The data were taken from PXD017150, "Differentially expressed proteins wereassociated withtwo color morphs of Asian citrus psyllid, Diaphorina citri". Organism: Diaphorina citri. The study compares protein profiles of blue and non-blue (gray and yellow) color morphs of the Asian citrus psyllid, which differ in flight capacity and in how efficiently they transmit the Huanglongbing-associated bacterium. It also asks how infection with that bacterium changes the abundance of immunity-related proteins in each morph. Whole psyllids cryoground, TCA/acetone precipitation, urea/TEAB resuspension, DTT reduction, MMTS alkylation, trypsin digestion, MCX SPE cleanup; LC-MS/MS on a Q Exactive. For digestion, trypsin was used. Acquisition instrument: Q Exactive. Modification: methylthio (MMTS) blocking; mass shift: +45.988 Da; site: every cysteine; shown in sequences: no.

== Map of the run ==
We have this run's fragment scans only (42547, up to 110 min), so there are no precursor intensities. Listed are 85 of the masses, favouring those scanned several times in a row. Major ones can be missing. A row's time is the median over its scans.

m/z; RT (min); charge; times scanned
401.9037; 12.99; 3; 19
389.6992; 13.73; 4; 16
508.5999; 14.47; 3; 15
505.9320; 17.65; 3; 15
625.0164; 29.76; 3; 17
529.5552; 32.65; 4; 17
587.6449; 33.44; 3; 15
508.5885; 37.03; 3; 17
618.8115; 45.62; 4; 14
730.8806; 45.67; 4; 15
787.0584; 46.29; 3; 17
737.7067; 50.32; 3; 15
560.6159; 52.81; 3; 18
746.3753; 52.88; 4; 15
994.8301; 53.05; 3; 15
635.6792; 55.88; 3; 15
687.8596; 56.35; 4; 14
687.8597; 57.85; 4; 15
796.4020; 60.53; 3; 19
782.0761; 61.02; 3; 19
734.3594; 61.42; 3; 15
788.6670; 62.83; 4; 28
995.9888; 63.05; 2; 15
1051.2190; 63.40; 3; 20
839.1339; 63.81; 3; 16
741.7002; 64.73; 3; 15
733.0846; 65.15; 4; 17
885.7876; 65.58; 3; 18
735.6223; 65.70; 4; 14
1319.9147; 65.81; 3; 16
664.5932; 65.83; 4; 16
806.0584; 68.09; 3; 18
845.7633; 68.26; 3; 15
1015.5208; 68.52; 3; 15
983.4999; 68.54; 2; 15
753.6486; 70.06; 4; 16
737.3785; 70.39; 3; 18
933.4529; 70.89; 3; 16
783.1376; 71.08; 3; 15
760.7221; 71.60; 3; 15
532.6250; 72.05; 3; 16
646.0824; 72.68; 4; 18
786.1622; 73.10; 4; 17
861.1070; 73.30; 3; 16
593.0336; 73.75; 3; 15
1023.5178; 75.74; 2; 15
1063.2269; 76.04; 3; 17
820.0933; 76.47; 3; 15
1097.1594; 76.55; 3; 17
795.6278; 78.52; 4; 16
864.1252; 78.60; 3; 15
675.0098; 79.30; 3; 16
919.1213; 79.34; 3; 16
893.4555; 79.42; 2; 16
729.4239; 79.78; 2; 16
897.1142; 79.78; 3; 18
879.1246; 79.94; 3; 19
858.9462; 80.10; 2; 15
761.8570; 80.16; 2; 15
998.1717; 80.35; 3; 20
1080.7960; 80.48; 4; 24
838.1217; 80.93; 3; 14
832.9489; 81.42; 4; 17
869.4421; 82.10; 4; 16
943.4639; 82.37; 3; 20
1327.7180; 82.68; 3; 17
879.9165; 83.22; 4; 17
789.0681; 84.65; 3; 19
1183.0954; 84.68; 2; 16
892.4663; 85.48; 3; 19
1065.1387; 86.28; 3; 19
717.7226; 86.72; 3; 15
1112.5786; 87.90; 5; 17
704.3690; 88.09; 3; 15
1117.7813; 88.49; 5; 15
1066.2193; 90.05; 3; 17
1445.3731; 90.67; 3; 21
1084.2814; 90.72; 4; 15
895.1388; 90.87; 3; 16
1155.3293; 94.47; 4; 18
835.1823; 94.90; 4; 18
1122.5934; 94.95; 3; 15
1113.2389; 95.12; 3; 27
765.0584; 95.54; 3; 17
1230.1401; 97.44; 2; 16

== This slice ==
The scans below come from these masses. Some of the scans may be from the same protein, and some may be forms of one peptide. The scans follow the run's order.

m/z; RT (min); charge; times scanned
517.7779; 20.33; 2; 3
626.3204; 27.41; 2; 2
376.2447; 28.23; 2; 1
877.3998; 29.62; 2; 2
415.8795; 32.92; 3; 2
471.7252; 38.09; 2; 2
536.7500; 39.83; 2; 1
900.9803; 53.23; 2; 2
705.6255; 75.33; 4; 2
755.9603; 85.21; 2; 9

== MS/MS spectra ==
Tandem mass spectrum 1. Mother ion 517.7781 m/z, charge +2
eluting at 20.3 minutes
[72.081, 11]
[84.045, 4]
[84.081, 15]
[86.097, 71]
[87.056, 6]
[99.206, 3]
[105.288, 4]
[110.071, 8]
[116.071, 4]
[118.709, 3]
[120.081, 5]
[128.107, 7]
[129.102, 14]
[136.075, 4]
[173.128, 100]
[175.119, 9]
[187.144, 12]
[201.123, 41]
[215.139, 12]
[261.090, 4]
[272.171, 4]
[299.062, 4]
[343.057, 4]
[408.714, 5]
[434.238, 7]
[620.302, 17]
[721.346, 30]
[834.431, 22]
Matched peaks:
| m/z | ion |
|---|---|
| 175.119 | y1+ +R |
| 434.238 | y4+ +TAS |
| 620.302 | y6+ +GE |
| 721.346 | y7+ +T |
| 834.431 | y8+ +L |
| 201.123 | b2+ +SI |
| 408.714 | y8-H2O++ |
| 173.128 | a2+ |
| 187.144 | internal-LT-CO |
| 215.139 | internal-LT |
| 84.045 | imm. E-H2O |
| 86.097 | imm. L/I |
Peptide call: SILTGETASR
Match confidence: confident, 99%
Runners-up: none

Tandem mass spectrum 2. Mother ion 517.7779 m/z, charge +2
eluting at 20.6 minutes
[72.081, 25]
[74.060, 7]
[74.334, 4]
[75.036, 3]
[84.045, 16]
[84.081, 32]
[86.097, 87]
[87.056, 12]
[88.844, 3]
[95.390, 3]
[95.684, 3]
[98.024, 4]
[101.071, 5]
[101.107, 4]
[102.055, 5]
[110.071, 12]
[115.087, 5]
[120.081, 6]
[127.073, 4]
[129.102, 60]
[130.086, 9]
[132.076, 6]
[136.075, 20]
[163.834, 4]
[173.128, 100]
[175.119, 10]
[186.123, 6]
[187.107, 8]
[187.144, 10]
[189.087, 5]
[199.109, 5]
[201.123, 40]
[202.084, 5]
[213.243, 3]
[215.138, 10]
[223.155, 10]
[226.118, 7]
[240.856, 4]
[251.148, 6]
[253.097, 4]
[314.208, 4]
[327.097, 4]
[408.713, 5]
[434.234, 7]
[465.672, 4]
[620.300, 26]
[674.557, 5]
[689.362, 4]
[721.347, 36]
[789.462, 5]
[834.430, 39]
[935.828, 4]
Same precursor as scan 1 and at about the same time. Recurring here: that scan's b2+, y1+, y4+, y6+, y7+ and y8+.
Matched peaks:
| m/z | ion |
|---|---|
| 175.119 | y1+ +R |
| 434.234 | y4+ +TAS |
| 620.300 | y6+ +GE |
| 721.347 | y7+ +T |
| 834.430 | y8+ +L |
| 201.123 | b2+ +SI |
| 314.208 | b3+ +L |
| 408.713 | y8-H2O++ |
| 173.128 | a2+ |
| 187.144 | internal-LT-CO |
| 215.138 | internal-LT |
| 74.060 | imm. T |
| 84.045 | imm. E-H2O |
| 86.097 | imm. L/I |
| 102.055 | imm. E |
Peptide call: SILTGETASR
Match confidence: confident, 99%
Runners-up: none

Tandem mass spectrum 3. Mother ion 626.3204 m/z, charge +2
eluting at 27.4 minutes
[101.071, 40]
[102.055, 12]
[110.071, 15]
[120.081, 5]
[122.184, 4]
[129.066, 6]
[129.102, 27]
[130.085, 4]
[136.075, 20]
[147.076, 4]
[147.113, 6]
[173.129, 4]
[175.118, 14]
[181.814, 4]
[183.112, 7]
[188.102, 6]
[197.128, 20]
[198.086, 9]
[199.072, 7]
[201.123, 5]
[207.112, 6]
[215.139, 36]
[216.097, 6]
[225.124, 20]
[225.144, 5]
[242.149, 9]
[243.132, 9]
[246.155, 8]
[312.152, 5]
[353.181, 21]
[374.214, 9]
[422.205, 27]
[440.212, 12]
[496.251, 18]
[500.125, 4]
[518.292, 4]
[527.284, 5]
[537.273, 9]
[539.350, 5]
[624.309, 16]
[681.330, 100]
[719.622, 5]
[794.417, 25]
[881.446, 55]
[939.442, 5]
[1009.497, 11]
Matched peaks:
| m/z | ion |
|---|---|
| 175.118 | y1+ +R |
| 246.155 | y2+ +A |
| 374.214 | y3+ +Q |
| 537.273 | y4+ +Y |
| 624.309 | y5+ +S |
| 681.330 | y6+ +G |
| 794.417 | y7+ +L |
| 881.446 | y8+ +S |
| 1009.497 | y9+ +Q |
| 243.132 | b2+ +EL |
| 496.251 | y9-H2O++ |
| 225.124 | b2-H2O+ |
| 353.181 | b3-H2O+ |
| 440.212 | b4-H2O+ |
| 102.055 | a1+ |
| 215.139 | a2+ |
| 173.129 | internal-SL-CO |
| 183.112 | internal-SL-H2O |
| 188.102 | internal-QS-CO |
| 198.086 | internal-QS-H2O |
| 201.123 | internal-SL |
| 216.097 | internal-QS |
| 242.149 | internal-LQ |
| 101.071 | imm. Q |
| 136.075 | imm. Y |
Peptide call: ELQSLGSYQAR
Match confidence: confident, 99%
Runners-up: none

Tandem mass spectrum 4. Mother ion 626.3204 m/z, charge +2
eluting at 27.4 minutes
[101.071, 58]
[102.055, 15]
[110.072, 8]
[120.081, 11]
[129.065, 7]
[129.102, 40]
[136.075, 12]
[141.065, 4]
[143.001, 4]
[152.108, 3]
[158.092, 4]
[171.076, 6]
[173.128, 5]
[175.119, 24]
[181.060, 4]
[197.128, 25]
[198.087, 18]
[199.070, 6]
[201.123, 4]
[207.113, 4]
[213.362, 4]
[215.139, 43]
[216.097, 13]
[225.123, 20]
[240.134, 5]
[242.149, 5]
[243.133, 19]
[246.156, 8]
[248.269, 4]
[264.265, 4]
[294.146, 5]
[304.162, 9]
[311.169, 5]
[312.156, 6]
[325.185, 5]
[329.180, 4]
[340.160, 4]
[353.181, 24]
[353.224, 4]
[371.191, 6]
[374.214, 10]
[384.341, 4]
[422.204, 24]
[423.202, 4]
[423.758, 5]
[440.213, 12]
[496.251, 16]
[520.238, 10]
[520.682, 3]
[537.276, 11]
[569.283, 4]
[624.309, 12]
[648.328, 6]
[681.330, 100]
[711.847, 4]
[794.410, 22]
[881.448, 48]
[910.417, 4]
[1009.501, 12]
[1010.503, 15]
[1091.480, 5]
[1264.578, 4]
Same precursor as scan 3 and at about the same time. The peaks in common include scan 3's y2+, y3+, y4+, y5+, y6+, y7+, y8+ and y9+.
Matched peaks:
| m/z | ion |
|---|---|
| 175.119 | y1+ +R |
| 246.156 | y2+ +A |
| 374.214 | y3+ +Q |
| 537.276 | y4+ +Y |
| 624.309 | y5+ +S |
| 681.330 | y6+ +G |
| 794.410 | y7+ +L |
| 881.448 | y8+ +S |
| 1009.501 | y9+ +Q |
| 243.133 | b2+ +EL |
| 371.191 | b3+ +Q |
| 158.092 | y1-NH3+ |
| 496.251 | y9-H2O++ |
| 225.123 | b2-H2O+ |
| 353.181 | b3-H2O+ |
| 440.213 | b4-H2O+ |
| 102.055 | a1+ |
| 215.139 | a2+ |
| 173.128 | internal-SL-CO |
| 198.087 | internal-QS-H2O |
| 201.123 | internal-SL |
| 216.097 | internal-QS |
| 242.149 | internal-LQ |
| 311.169 | internal-LQS-H2O |
| 329.180 | internal-LQS |
| 101.071 | imm. Q |
| 136.075 | imm. Y |
Peptide call: ELQSLGSYQAR
Match confidence: confident, 99%
Runners-up: none

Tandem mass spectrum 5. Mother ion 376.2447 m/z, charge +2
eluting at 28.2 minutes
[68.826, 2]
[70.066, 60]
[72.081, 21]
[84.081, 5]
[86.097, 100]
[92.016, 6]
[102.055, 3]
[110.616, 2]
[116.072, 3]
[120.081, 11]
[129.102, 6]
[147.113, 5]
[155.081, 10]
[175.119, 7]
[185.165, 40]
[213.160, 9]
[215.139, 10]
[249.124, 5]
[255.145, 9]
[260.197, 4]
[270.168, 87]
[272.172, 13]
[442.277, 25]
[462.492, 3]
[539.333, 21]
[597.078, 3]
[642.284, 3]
Matched peaks:
| m/z | ion |
|---|---|
| 175.119 | y1+ +R |
| 272.172 | y2+ +P |
| 442.277 | y4+ +GI |
| 539.333 | y5+ +P |
| 270.168 | y5++ |
| 213.160 | b2+ +LV |
| 255.145 | y2-NH3+ |
| 185.165 | a2+ |
| 155.081 | internal-PG |
| 70.066 | imm. P |
| 72.081 | imm. V |
| 86.097 | imm. L/I |
Peptide call: LVPGIPR
Match confidence: fairly confident, 95%
Runners-up: none

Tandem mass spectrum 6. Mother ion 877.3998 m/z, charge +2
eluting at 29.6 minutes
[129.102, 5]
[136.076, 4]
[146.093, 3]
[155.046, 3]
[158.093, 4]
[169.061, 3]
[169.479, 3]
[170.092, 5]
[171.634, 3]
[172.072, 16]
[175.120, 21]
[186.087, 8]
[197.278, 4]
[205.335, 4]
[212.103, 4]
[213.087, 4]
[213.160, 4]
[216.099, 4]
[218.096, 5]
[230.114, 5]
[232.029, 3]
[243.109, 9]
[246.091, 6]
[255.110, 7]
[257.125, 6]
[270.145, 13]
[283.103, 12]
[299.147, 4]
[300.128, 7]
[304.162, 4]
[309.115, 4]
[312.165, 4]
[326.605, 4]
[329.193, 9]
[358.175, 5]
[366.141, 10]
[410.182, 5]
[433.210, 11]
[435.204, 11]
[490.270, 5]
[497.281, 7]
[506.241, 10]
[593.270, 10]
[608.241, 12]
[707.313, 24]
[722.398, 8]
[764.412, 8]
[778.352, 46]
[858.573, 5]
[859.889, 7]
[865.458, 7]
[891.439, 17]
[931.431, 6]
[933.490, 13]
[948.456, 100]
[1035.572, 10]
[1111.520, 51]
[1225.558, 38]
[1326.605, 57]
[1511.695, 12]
Matched peaks:
| m/z | ion |
|---|---|
| 175.120 | y1+ +R |
| 304.162 | y2+ +E |
| 435.204 | y3+ +M |
| 506.241 | y4+ +A |
| 593.270 | y5+ +S |
| 707.313 | y6+ +N |
| 778.352 | y7+ +A |
| 891.439 | y8+ +L |
| 948.456 | y9+ +G |
| 1111.520 | y10+ +Y |
| 1225.558 | y11+ +N |
| 1326.605 | y12+ +T |
| 1511.695 | y14+ +GQ |
| 172.072 | b2+ +GN |
| 243.109 | b3+ +A |
| 300.128 | b4+ +G |
| 158.093 | y1-NH3+ |
| 931.431 | y9-NH3+ |
| 155.046 | b2-NH3+ |
| 283.103 | b4-NH3+ |
| 410.182 | b5-H2O+ |
| 186.087 | internal-NA |
| 212.103 | internal-QT-H2O |
| 216.099 | internal-TN |
| 230.114 | internal-QT |
| 257.125 | internal-AGQ |
| 358.175 | internal-AGQT |
| 136.076 | imm. Y |
Peptide call: GNAGQTNYGLANSAMER
Match confidence: confident, 99%
Runners-up: none

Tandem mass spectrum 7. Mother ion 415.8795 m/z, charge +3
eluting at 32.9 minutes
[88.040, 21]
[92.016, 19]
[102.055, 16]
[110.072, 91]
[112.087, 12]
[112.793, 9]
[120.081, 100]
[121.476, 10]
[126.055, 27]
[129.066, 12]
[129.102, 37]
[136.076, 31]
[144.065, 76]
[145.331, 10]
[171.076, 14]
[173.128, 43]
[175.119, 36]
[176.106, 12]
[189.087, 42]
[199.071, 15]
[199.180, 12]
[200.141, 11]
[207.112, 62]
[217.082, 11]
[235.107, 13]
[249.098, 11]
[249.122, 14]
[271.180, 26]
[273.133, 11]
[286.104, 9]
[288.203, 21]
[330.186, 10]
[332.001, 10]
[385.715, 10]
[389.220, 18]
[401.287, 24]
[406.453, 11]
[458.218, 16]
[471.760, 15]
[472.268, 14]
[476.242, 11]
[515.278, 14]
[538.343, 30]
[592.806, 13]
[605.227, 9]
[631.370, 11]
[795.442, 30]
Matched peaks:
| m/z | ion |
|---|---|
| 175.119 | y1+ +R |
| 288.203 | y2+ +L |
| 401.287 | y3+ +I |
| 538.343 | y4+ +H |
| 795.442 | y6+ +EQ |
| 471.760 | y7++ +F |
| 515.278 | y8++ +S |
| 217.082 | b2+ +DT |
| 271.180 | y2-NH3+ |
| 389.220 | y6-H2O++ |
| 199.071 | b2-H2O+ |
| 286.104 | b3-H2O+ |
| 88.040 | a1+ |
| 189.087 | a2+ |
| 207.112 | internal-SF-CO |
| 235.107 | internal-SF |
| 102.055 | imm. E |
| 110.072 | imm. H |
| 112.087 | imm. R-NH3 |
| 120.081 | imm. F |
Peptide call: DTSFEQHILR
Match confidence: confident, 99%
Runners-up: none

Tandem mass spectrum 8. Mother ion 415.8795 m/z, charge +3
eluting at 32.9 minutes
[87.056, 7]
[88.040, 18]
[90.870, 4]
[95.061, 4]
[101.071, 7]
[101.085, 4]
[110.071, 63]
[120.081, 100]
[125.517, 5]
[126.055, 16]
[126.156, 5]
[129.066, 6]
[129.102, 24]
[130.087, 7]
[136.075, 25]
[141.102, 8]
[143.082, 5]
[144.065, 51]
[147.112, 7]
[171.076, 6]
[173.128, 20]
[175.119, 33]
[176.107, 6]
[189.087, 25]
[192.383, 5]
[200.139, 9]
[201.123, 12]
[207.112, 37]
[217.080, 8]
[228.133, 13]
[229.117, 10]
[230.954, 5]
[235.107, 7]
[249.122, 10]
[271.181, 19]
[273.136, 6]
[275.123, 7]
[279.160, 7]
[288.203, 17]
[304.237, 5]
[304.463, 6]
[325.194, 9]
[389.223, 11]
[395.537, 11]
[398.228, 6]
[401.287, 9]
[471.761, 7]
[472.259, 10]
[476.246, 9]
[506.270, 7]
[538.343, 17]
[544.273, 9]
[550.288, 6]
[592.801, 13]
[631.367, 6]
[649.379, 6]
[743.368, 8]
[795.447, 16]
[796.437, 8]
Same precursor as scan 7 and at about the same time. Recurring here: that scan's b2+, y1+, y2+, y3+, y4+, y6+ and y7++.
Matched peaks:
| m/z | ion |
|---|---|
| 175.119 | y1+ +R |
| 288.203 | y2+ +L |
| 401.287 | y3+ +I |
| 538.343 | y4+ +H |
| 795.447 | y6+ +EQ |
| 398.228 | y6++ |
| 471.761 | y7++ +F |
| 217.080 | b2+ +DT |
| 649.379 | y5-NH3+ |
| 325.194 | y5-NH3++ |
| 389.223 | y6-H2O++ |
| 506.270 | y8-H2O++ |
| 88.040 | a1+ |
| 189.087 | a2+ |
| 207.112 | internal-SF-CO |
| 235.107 | internal-SF |
| 101.071 | imm. Q |
| 110.071 | imm. H |
| 120.081 | imm. F |
Peptide call: DTSFEQHILR
Match confidence: confident, 99%
Runners-up: none

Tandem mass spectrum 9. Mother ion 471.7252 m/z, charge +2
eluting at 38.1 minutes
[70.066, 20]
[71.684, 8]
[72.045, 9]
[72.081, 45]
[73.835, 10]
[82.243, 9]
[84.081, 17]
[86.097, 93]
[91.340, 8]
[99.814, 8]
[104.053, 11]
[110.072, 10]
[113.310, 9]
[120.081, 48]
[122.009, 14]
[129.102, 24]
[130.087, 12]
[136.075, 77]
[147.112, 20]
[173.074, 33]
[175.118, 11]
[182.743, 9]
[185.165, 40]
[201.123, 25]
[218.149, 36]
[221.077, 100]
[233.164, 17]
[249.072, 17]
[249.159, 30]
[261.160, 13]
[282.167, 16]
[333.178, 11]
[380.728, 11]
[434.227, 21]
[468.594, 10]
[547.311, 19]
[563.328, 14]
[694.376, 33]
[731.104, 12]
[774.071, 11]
Matched peaks:
| m/z | ion |
|---|---|
| 147.112 | y1+ +K |
| 218.149 | y2+ +A |
| 333.178 | y3+ +D |
| 434.227 | y4+ +T |
| 547.311 | y5+ +I |
| 694.376 | y6+ +F |
| 249.072 | b2+ +CV |
| 129.102 | y1-H2O+ |
| 130.087 | y1-NH3+ |
| 201.123 | y2-NH3+ |
| 122.009 | a1+ |
| 221.077 | a2+ |
| 233.164 | internal-FI-CO |
| 261.160 | internal-FI |
| 72.081 | imm. V |
| 84.081 | imm. K-NH3 |
| 86.097 | imm. L/I |
| 120.081 | imm. F |
Peptide call: CVFITDAK
Match confidence: confident, 99%
Runners-up: none

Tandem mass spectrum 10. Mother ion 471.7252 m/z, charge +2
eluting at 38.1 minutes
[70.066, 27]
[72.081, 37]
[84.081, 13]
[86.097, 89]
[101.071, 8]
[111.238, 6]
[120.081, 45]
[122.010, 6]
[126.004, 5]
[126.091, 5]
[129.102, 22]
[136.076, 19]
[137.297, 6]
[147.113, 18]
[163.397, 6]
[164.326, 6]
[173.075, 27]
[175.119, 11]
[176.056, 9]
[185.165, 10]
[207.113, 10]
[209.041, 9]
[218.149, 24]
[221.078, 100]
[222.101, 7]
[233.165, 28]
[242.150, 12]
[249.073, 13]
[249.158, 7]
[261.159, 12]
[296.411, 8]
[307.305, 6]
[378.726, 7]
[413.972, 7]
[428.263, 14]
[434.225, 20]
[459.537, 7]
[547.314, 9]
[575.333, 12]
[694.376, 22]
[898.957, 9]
Same precursor as scan 9 and at about the same time. The peaks in common include that scan's b2+, y1+, y2+, y4+, y5+ and y6+.
Matched peaks:
| m/z | ion |
|---|---|
| 147.113 | y1+ +K |
| 218.149 | y2+ +A |
| 434.225 | y4+ +TD |
| 547.314 | y5+ +I |
| 694.376 | y6+ +F |
| 249.073 | b2+ +CV |
| 129.102 | y1-H2O+ |
| 122.010 | a1+ |
| 221.078 | a2+ |
| 233.165 | internal-FI-CO |
| 261.159 | internal-FI |
| 72.081 | imm. V |
| 84.081 | imm. K-NH3 |
| 86.097 | imm. L/I |
| 120.081 | imm. F |
Peptide call: CVFITDAK
Match confidence: confident, 99%
Runners-up: none

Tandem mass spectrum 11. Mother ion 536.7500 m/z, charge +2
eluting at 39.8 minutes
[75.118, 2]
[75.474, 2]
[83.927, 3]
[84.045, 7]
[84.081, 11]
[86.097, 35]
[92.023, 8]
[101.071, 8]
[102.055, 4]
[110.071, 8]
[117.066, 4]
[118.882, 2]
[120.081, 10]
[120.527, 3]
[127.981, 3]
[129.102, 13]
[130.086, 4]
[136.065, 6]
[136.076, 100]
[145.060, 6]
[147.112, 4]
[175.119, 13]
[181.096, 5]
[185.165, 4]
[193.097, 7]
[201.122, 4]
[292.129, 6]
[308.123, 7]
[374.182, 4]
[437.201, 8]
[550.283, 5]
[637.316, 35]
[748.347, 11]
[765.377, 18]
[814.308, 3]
Matched peaks:
| m/z | ion |
|---|---|
| 175.119 | y1+ +R |
| 437.201 | y3+ +CI |
| 550.283 | y4+ +L |
| 637.316 | y5+ +S |
| 765.377 | y6+ +Q |
| 145.060 | b2+ +SG |
| 308.123 | b3+ +Y |
| 748.347 | y6-NH3+ |
| 374.182 | y6-H2O++ |
| 117.066 | a2+ |
| 201.122 | internal-SL |
| 292.129 | internal-YQ |
| 84.045 | imm. Q-NH3 |
| 86.097 | imm. L/I |
| 101.071 | imm. Q |
| 136.076 | imm. Y |
Peptide call: SGYQSLCIR
Match confidence: confident, 99%
Runners-up: none

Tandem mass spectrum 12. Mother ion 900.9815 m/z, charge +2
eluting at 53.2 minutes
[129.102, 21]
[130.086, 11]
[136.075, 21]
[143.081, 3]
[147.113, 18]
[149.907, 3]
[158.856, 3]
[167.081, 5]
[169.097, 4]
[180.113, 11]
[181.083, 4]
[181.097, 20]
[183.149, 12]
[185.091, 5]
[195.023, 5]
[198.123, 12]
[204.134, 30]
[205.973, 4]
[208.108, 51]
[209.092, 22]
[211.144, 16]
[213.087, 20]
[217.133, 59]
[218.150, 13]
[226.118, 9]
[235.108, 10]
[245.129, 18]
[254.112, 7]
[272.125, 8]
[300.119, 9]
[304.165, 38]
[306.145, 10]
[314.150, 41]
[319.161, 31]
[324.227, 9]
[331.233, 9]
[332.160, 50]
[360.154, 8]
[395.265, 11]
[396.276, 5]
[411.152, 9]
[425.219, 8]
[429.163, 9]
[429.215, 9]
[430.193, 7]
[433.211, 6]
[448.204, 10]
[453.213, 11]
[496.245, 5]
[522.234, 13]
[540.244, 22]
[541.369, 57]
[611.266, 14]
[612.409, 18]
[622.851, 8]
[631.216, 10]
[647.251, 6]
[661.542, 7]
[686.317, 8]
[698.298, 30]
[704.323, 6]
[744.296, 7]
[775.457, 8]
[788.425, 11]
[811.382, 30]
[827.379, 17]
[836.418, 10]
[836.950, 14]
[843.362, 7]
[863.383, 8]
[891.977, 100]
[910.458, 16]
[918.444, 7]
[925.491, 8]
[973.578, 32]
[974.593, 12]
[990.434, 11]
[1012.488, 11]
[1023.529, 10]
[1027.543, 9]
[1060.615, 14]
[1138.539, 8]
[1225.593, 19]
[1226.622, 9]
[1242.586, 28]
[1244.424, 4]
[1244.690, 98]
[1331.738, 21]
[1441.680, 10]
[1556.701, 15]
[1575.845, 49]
Matched peaks:
| m/z | ion |
|---|---|
| 147.113 | y1+ +K |
| 218.150 | y2+ +A |
| 331.233 | y3+ +L |
| 541.369 | y5+ +PL |
| 612.409 | y6+ +A |
| 973.578 | y9+ +PTY |
| 1060.615 | y10+ +S |
| 1244.690 | y12+ +PS |
| 622.851 | y12++ |
| 1575.845 | y15+ +PFS |
| 788.425 | y15++ |
| 836.950 | y16++ +P |
| 226.118 | b2+ +QP |
| 129.102 | y1-H2O+ |
| 130.086 | y1-NH3+ |
| 208.108 | b2-H2O+ |
| 209.092 | b2-NH3+ |
| 306.145 | b3-NH3+ |
| 453.213 | b4-NH3+ |
| 540.244 | b5-NH3+ |
| 1242.586 | b12-H2O+ |
| 198.123 | a2+ |
| 891.977 | prec-H2O++ |
| 167.081 | internal-SP-H2O |
| 169.097 | internal-AP |
| 183.149 | internal-PL-CO |
| 185.091 | internal-SP |
| 211.144 | internal-PL |
| 217.133 | internal-PF-CO |
| 235.108 | internal-FS |
| 245.129 | internal-PF |
| 254.112 | internal-SPS-H2O |
| 272.125 | internal-SPS |
| 314.150 | internal-PFS-H2O |
| 324.227 | internal-PLL |
| 332.160 | internal-PFS |
| 395.265 | internal-APLL |
| 429.215 | internal-PPFS |
| 433.211 | internal-PTYA |
| 136.075 | imm. Y |
Peptide call: QPPFSPSSPTYAPLLAK
Match confidence: confident, 99%
Runners-up: none

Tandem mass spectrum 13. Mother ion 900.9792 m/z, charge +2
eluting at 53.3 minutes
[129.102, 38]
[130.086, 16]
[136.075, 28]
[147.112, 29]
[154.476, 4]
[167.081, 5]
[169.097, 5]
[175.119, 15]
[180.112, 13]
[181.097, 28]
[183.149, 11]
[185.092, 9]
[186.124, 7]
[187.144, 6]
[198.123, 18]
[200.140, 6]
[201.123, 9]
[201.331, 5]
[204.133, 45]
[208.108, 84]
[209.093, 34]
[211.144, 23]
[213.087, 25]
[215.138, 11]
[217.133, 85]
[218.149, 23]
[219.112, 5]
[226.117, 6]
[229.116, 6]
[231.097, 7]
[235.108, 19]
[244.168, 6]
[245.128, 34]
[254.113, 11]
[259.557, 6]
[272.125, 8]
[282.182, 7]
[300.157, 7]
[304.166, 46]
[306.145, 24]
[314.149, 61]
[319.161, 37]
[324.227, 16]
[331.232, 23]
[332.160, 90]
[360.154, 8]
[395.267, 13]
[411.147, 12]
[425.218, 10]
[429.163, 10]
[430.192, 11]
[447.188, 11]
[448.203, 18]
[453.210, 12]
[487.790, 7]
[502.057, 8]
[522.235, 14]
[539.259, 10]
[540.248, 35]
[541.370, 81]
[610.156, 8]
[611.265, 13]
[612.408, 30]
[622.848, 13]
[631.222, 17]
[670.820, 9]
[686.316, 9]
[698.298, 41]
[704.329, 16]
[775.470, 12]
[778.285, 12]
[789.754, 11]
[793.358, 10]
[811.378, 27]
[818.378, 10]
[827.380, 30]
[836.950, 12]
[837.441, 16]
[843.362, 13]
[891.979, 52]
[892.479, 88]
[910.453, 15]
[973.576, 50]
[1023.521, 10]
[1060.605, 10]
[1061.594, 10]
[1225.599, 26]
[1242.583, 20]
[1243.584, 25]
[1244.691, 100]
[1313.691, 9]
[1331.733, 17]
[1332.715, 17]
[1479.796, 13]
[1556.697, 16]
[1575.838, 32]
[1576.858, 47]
The same precursor as scan 12 and at about the same time. Recurring here: scan 12's y5+, y6+, y9+, y10+, y12+, y12++, y15+ and y16++.
Matched peaks:
| m/z | ion |
|---|---|
| 147.112 | y1+ +K |
| 218.149 | y2+ +A |
| 331.232 | y3+ +L |
| 541.370 | y5+ +PL |
| 612.408 | y6+ +A |
| 775.470 | y7+ +Y |
| 973.576 | y9+ +PT |
| 1060.605 | y10+ +S |
| 1244.691 | y12+ +PS |
| 622.848 | y12++ |
| 1331.733 | y13+ +S |
| 1575.838 | y15+ +PF |
| 836.950 | y16++ +P |
| 226.117 | b2+ +QP |
| 129.102 | y1-H2O+ |
| 130.086 | y1-NH3+ |
| 200.140 | y2-H2O+ |
| 201.123 | y2-NH3+ |
| 208.108 | b2-H2O+ |
| 209.093 | b2-NH3+ |
| 306.145 | b3-NH3+ |
| 453.210 | b4-NH3+ |
| 539.259 | b5-H2O+ |
| 540.248 | b5-NH3+ |
| 1242.583 | b12-H2O+ |
| 198.123 | a2+ |
| 891.979 | prec-H2O++ |
| 167.081 | internal-SP-H2O |
| 169.097 | internal-AP |
| 183.149 | internal-PL-CO |
| 185.092 | internal-SP |
| 211.144 | internal-PL |
| 217.133 | internal-PF-CO |
| 235.108 | internal-FS |
| 245.128 | internal-PF |
| 254.113 | internal-SPS-H2O |
| 272.125 | internal-SPS |
| 282.182 | internal-APL |
| 314.149 | internal-PFS-H2O |
| 324.227 | internal-PLL |
| 332.160 | internal-PFS |
| 395.267 | internal-APLL |
| 136.075 | imm. Y |
| 892.479 | prec-H2O++ iso1 |
| 1243.584 | b12-H2O+ iso1 |
Peptide call: QPPFSPSSPTYAPLLAK
Match confidence: confident, 99%
Runners-up: none

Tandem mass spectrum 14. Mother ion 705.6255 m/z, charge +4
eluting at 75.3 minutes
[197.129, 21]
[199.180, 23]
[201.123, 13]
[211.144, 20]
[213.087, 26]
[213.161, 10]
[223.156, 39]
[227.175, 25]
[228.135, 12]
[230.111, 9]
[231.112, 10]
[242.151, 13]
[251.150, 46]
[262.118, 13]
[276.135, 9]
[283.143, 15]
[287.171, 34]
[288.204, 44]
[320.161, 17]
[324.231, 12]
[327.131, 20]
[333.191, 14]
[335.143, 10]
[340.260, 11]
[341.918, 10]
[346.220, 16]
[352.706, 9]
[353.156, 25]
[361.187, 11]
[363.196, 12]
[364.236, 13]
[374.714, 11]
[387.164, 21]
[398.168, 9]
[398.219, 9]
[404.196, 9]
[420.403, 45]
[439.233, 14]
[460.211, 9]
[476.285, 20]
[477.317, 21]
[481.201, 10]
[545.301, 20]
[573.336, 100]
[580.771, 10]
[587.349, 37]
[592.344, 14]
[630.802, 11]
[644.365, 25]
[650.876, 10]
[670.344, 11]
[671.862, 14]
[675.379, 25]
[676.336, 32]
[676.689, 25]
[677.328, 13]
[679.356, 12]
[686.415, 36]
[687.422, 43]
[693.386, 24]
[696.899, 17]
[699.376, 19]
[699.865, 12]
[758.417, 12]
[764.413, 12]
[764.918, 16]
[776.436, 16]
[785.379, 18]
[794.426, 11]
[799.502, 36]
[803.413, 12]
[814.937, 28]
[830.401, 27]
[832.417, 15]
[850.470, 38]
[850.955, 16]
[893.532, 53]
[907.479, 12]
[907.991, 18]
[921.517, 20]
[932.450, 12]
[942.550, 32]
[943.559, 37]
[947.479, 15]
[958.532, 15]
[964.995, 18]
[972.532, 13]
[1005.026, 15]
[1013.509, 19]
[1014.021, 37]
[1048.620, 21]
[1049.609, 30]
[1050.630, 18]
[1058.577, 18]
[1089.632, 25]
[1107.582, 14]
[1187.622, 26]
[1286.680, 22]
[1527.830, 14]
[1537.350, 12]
Matched peaks:
| m/z | ion |
|---|---|
| 687.422 | y6+ |
| 850.470 | y7+ +Y |
| 921.517 | y8+ +A |
| 1058.577 | y9+ +H |
| 1187.622 | y10+ +E |
| 1286.680 | y11+ +V |
| 1527.830 | y13+ +LQ |
| 764.413 | y13++ |
| 814.937 | y14++ +T |
| 907.479 | y16++ +NA |
| 964.995 | y17++ +D |
| 1013.509 | y18++ +P |
| 251.150 | b2+ +HI |
| 364.236 | b3+ +L |
| 477.317 | b4+ +L |
| 592.344 | b5+ +D |
| 693.386 | b6+ +T |
| 794.426 | b7+ +T |
| 699.376 | y12-NH3++ |
| 1005.026 | y18-NH3++ |
| 346.220 | b3-H2O+ |
| 675.379 | b6-H2O+ |
| 776.436 | b7-H2O+ |
| 223.156 | a2+ |
| 327.131 | internal-PDN |
| 340.260 | internal-ILL |
| 398.168 | internal-PDNA |
| 764.918 | y13++ iso1 |
Peptide call: HILLDTTPDNATLQVEHAYINALTR
Match confidence: confident, 99%
Runners-up: none

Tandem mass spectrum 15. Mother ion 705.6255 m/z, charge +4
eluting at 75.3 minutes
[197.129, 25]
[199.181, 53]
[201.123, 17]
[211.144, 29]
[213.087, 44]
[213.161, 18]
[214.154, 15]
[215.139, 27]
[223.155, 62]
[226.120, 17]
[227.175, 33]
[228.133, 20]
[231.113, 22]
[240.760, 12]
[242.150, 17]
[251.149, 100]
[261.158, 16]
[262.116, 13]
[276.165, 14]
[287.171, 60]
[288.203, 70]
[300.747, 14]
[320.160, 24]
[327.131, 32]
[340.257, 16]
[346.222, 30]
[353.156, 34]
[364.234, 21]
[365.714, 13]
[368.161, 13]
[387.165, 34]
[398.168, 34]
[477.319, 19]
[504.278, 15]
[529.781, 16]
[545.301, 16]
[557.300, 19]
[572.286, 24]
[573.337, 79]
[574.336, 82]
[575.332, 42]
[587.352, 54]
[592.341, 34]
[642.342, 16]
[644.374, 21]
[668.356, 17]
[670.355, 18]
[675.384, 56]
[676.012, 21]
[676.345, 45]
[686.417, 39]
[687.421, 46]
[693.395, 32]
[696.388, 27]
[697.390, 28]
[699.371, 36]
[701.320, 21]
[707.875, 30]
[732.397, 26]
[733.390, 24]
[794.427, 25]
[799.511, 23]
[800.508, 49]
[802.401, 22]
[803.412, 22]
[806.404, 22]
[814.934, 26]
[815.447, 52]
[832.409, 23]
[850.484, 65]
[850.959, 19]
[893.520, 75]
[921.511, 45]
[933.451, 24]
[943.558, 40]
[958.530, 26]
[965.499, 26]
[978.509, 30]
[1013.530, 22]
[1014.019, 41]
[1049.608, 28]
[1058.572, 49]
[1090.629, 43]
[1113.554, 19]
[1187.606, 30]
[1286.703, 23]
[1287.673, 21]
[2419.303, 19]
Same precursor as scan 14 and at about the same time. Shared peaks include that scan's y6+, y7+, y8+, y9+, y10+, y11+, y14++ and y18++.
Matched peaks:
| m/z | ion |
|---|---|
| 276.165 | y2+ +TR |
| 574.336 | y5+ +NAL |
| 687.421 | y6+ +I |
| 850.484 | y7+ +Y |
| 921.511 | y8+ +A |
| 1058.572 | y9+ +H |
| 529.781 | y9++ |
| 1187.606 | y10+ +E |
| 1286.703 | y11+ +V |
| 707.875 | y12++ +Q |
| 814.934 | y14++ +TL |
| 1013.530 | y18++ |
| 676.012 | y18+++ |
| 251.149 | b2+ +HI |
| 364.234 | b3+ +L |
| 477.319 | b4+ +L |
| 592.341 | b5+ +D |
| 693.395 | b6+ +T |
| 794.427 | b7+ +T |
| 557.300 | y5-NH3+ |
| 699.371 | y12-NH3++ |
| 346.222 | b3-H2O+ |
| 675.384 | b6-H2O+ |
| 223.155 | a2+ |
| 327.131 | internal-PDN |
| 340.257 | internal-ILL |
| 398.168 | internal-PDNA |
| 676.345 | y18+++ iso1 |
Peptide call: HILLDTTPDNATLQVEHAYINALTR
Match confidence: confident, 99%
Runners-up: none

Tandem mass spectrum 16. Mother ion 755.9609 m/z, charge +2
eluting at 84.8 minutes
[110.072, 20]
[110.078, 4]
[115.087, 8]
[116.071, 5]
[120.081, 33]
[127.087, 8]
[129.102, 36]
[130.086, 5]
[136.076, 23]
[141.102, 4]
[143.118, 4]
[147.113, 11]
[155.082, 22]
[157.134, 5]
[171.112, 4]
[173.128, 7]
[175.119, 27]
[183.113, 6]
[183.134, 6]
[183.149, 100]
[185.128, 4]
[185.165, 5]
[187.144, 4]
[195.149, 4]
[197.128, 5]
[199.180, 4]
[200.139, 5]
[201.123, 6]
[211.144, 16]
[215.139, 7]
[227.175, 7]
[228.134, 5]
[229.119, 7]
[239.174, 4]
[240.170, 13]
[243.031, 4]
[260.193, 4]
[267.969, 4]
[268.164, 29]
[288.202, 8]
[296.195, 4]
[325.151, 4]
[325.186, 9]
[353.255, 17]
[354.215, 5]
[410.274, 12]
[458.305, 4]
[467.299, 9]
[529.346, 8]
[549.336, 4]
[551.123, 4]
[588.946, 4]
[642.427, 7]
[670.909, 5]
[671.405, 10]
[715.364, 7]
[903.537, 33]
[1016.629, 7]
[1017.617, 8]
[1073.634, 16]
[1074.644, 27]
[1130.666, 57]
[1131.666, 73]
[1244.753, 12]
Matched peaks:
| m/z | ion |
|---|---|
| 175.119 | y1+ +R |
| 288.202 | y2+ +L |
| 458.305 | y4+ +AV |
| 529.346 | y5+ +A |
| 642.427 | y6+ +L |
| 903.537 | y8+ +FN |
| 1016.629 | y9+ +I |
| 1073.634 | y10+ +G |
| 1130.666 | y11+ +G |
| 670.909 | y13++ +PI |
| 171.112 | b2+ +LG |
| 268.164 | b3+ +P |
| 143.118 | a2+ |
| 240.170 | a3+ |
| 228.134 | internal-IGG |
| 325.186 | internal-GPIG |
| 120.081 | imm. F |
| 1131.666 | y11+ iso1 |
Peptide call: LGPIGGIFNLAAVLR
Match confidence: confident, 99%
Runners-up: none

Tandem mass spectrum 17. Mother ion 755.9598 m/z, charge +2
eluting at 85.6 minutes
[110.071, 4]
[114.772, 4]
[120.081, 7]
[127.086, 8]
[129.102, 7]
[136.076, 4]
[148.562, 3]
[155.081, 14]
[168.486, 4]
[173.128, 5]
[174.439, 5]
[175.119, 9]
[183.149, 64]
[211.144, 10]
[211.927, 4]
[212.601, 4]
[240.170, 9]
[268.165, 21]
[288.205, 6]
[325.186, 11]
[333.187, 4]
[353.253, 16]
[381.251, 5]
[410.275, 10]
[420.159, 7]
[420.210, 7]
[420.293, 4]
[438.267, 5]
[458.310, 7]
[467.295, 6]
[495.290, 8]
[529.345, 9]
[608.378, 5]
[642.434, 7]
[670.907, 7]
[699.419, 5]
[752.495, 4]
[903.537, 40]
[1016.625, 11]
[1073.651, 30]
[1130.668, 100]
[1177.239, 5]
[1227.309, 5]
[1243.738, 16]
The same precursor as scan 16. The peaks in common include that scan's y4+, y5+, y6+, y8+, y9+, y10+, y11+ and y13++.
Matched peaks:
| m/z | ion |
|---|---|
| 175.119 | y1+ +R |
| 288.205 | y2+ +L |
| 458.310 | y4+ +AV |
| 529.345 | y5+ +A |
| 642.434 | y6+ +L |
| 903.537 | y8+ +FN |
| 1016.625 | y9+ +I |
| 1073.651 | y10+ +G |
| 1130.668 | y11+ +G |
| 1243.738 | y12+ +I |
| 670.907 | y13++ +P |
| 699.419 | y14++ +G |
| 268.165 | b3+ +LGP |
| 381.251 | b4+ +I |
| 438.267 | b5+ +G |
| 495.290 | b6+ +G |
| 608.378 | b7+ +I |
| 240.170 | a3+ |
| 353.253 | a4+ |
| 410.275 | a5+ |
| 467.295 | a6+ |
| 127.086 | internal-GP-CO |
| 155.081 | internal-GP |
| 183.149 | internal-PI-CO |
| 211.144 | internal-PI |
| 325.186 | internal-GPIG |
| 120.081 | imm. F |
Peptide call: LGPIGGIFNLAAVLR
Match confidence: confident, 99%
Runners-up: none

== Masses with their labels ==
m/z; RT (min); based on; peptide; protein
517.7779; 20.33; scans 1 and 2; SILTGETASR; Fatty acid synthase (A0A3Q0J0F2)
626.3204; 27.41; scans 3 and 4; ELQSLGSYQAR; Fatty acid synthase (A0A3Q0J0F2)
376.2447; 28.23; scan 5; LVPGIPR; Fatty acid synthase (A0A3Q0J0F2)
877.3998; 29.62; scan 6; GNAGQTNYGLANSAMER; Fatty acid synthase (A0A3Q0J0F2)
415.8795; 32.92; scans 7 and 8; DTSFEQHILR; Fatty acid synthase (A0A3Q0J0F2)
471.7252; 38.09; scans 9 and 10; CVFITDAK; Fatty acid synthase (A0A3Q0J0F2)
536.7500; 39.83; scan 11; SGYQSLCIR; Fatty acid synthase (A0A3Q0J0F2)
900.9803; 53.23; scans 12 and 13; QPPFSPSSPTYAPLLAK; Fatty acid synthase (A0A3Q0J0F2)
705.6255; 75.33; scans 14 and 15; HILLDTTPDNATLQVEHAYINALTR; Fatty acid synthase (A0A3Q0J0F2)
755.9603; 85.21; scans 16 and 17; LGPIGGIFNLAAVLR; Fatty acid synthase (A0A3Q0J0F2)

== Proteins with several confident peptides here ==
- Scans 1, 2, 3, 4, 5, 6, 7, 8, 9, 10, 11, 12, 13, 14, 15, 16 and 17: 10 peptides of Fatty acid synthase (LOC113465291, A0A3Q0J0F2). These scans cover residues 653-677, 694-718, 787-793, 851-860, 972-986, 1037-1053, 1183-1191, 1537-1547 and 1633-1642 of its 1651 residues.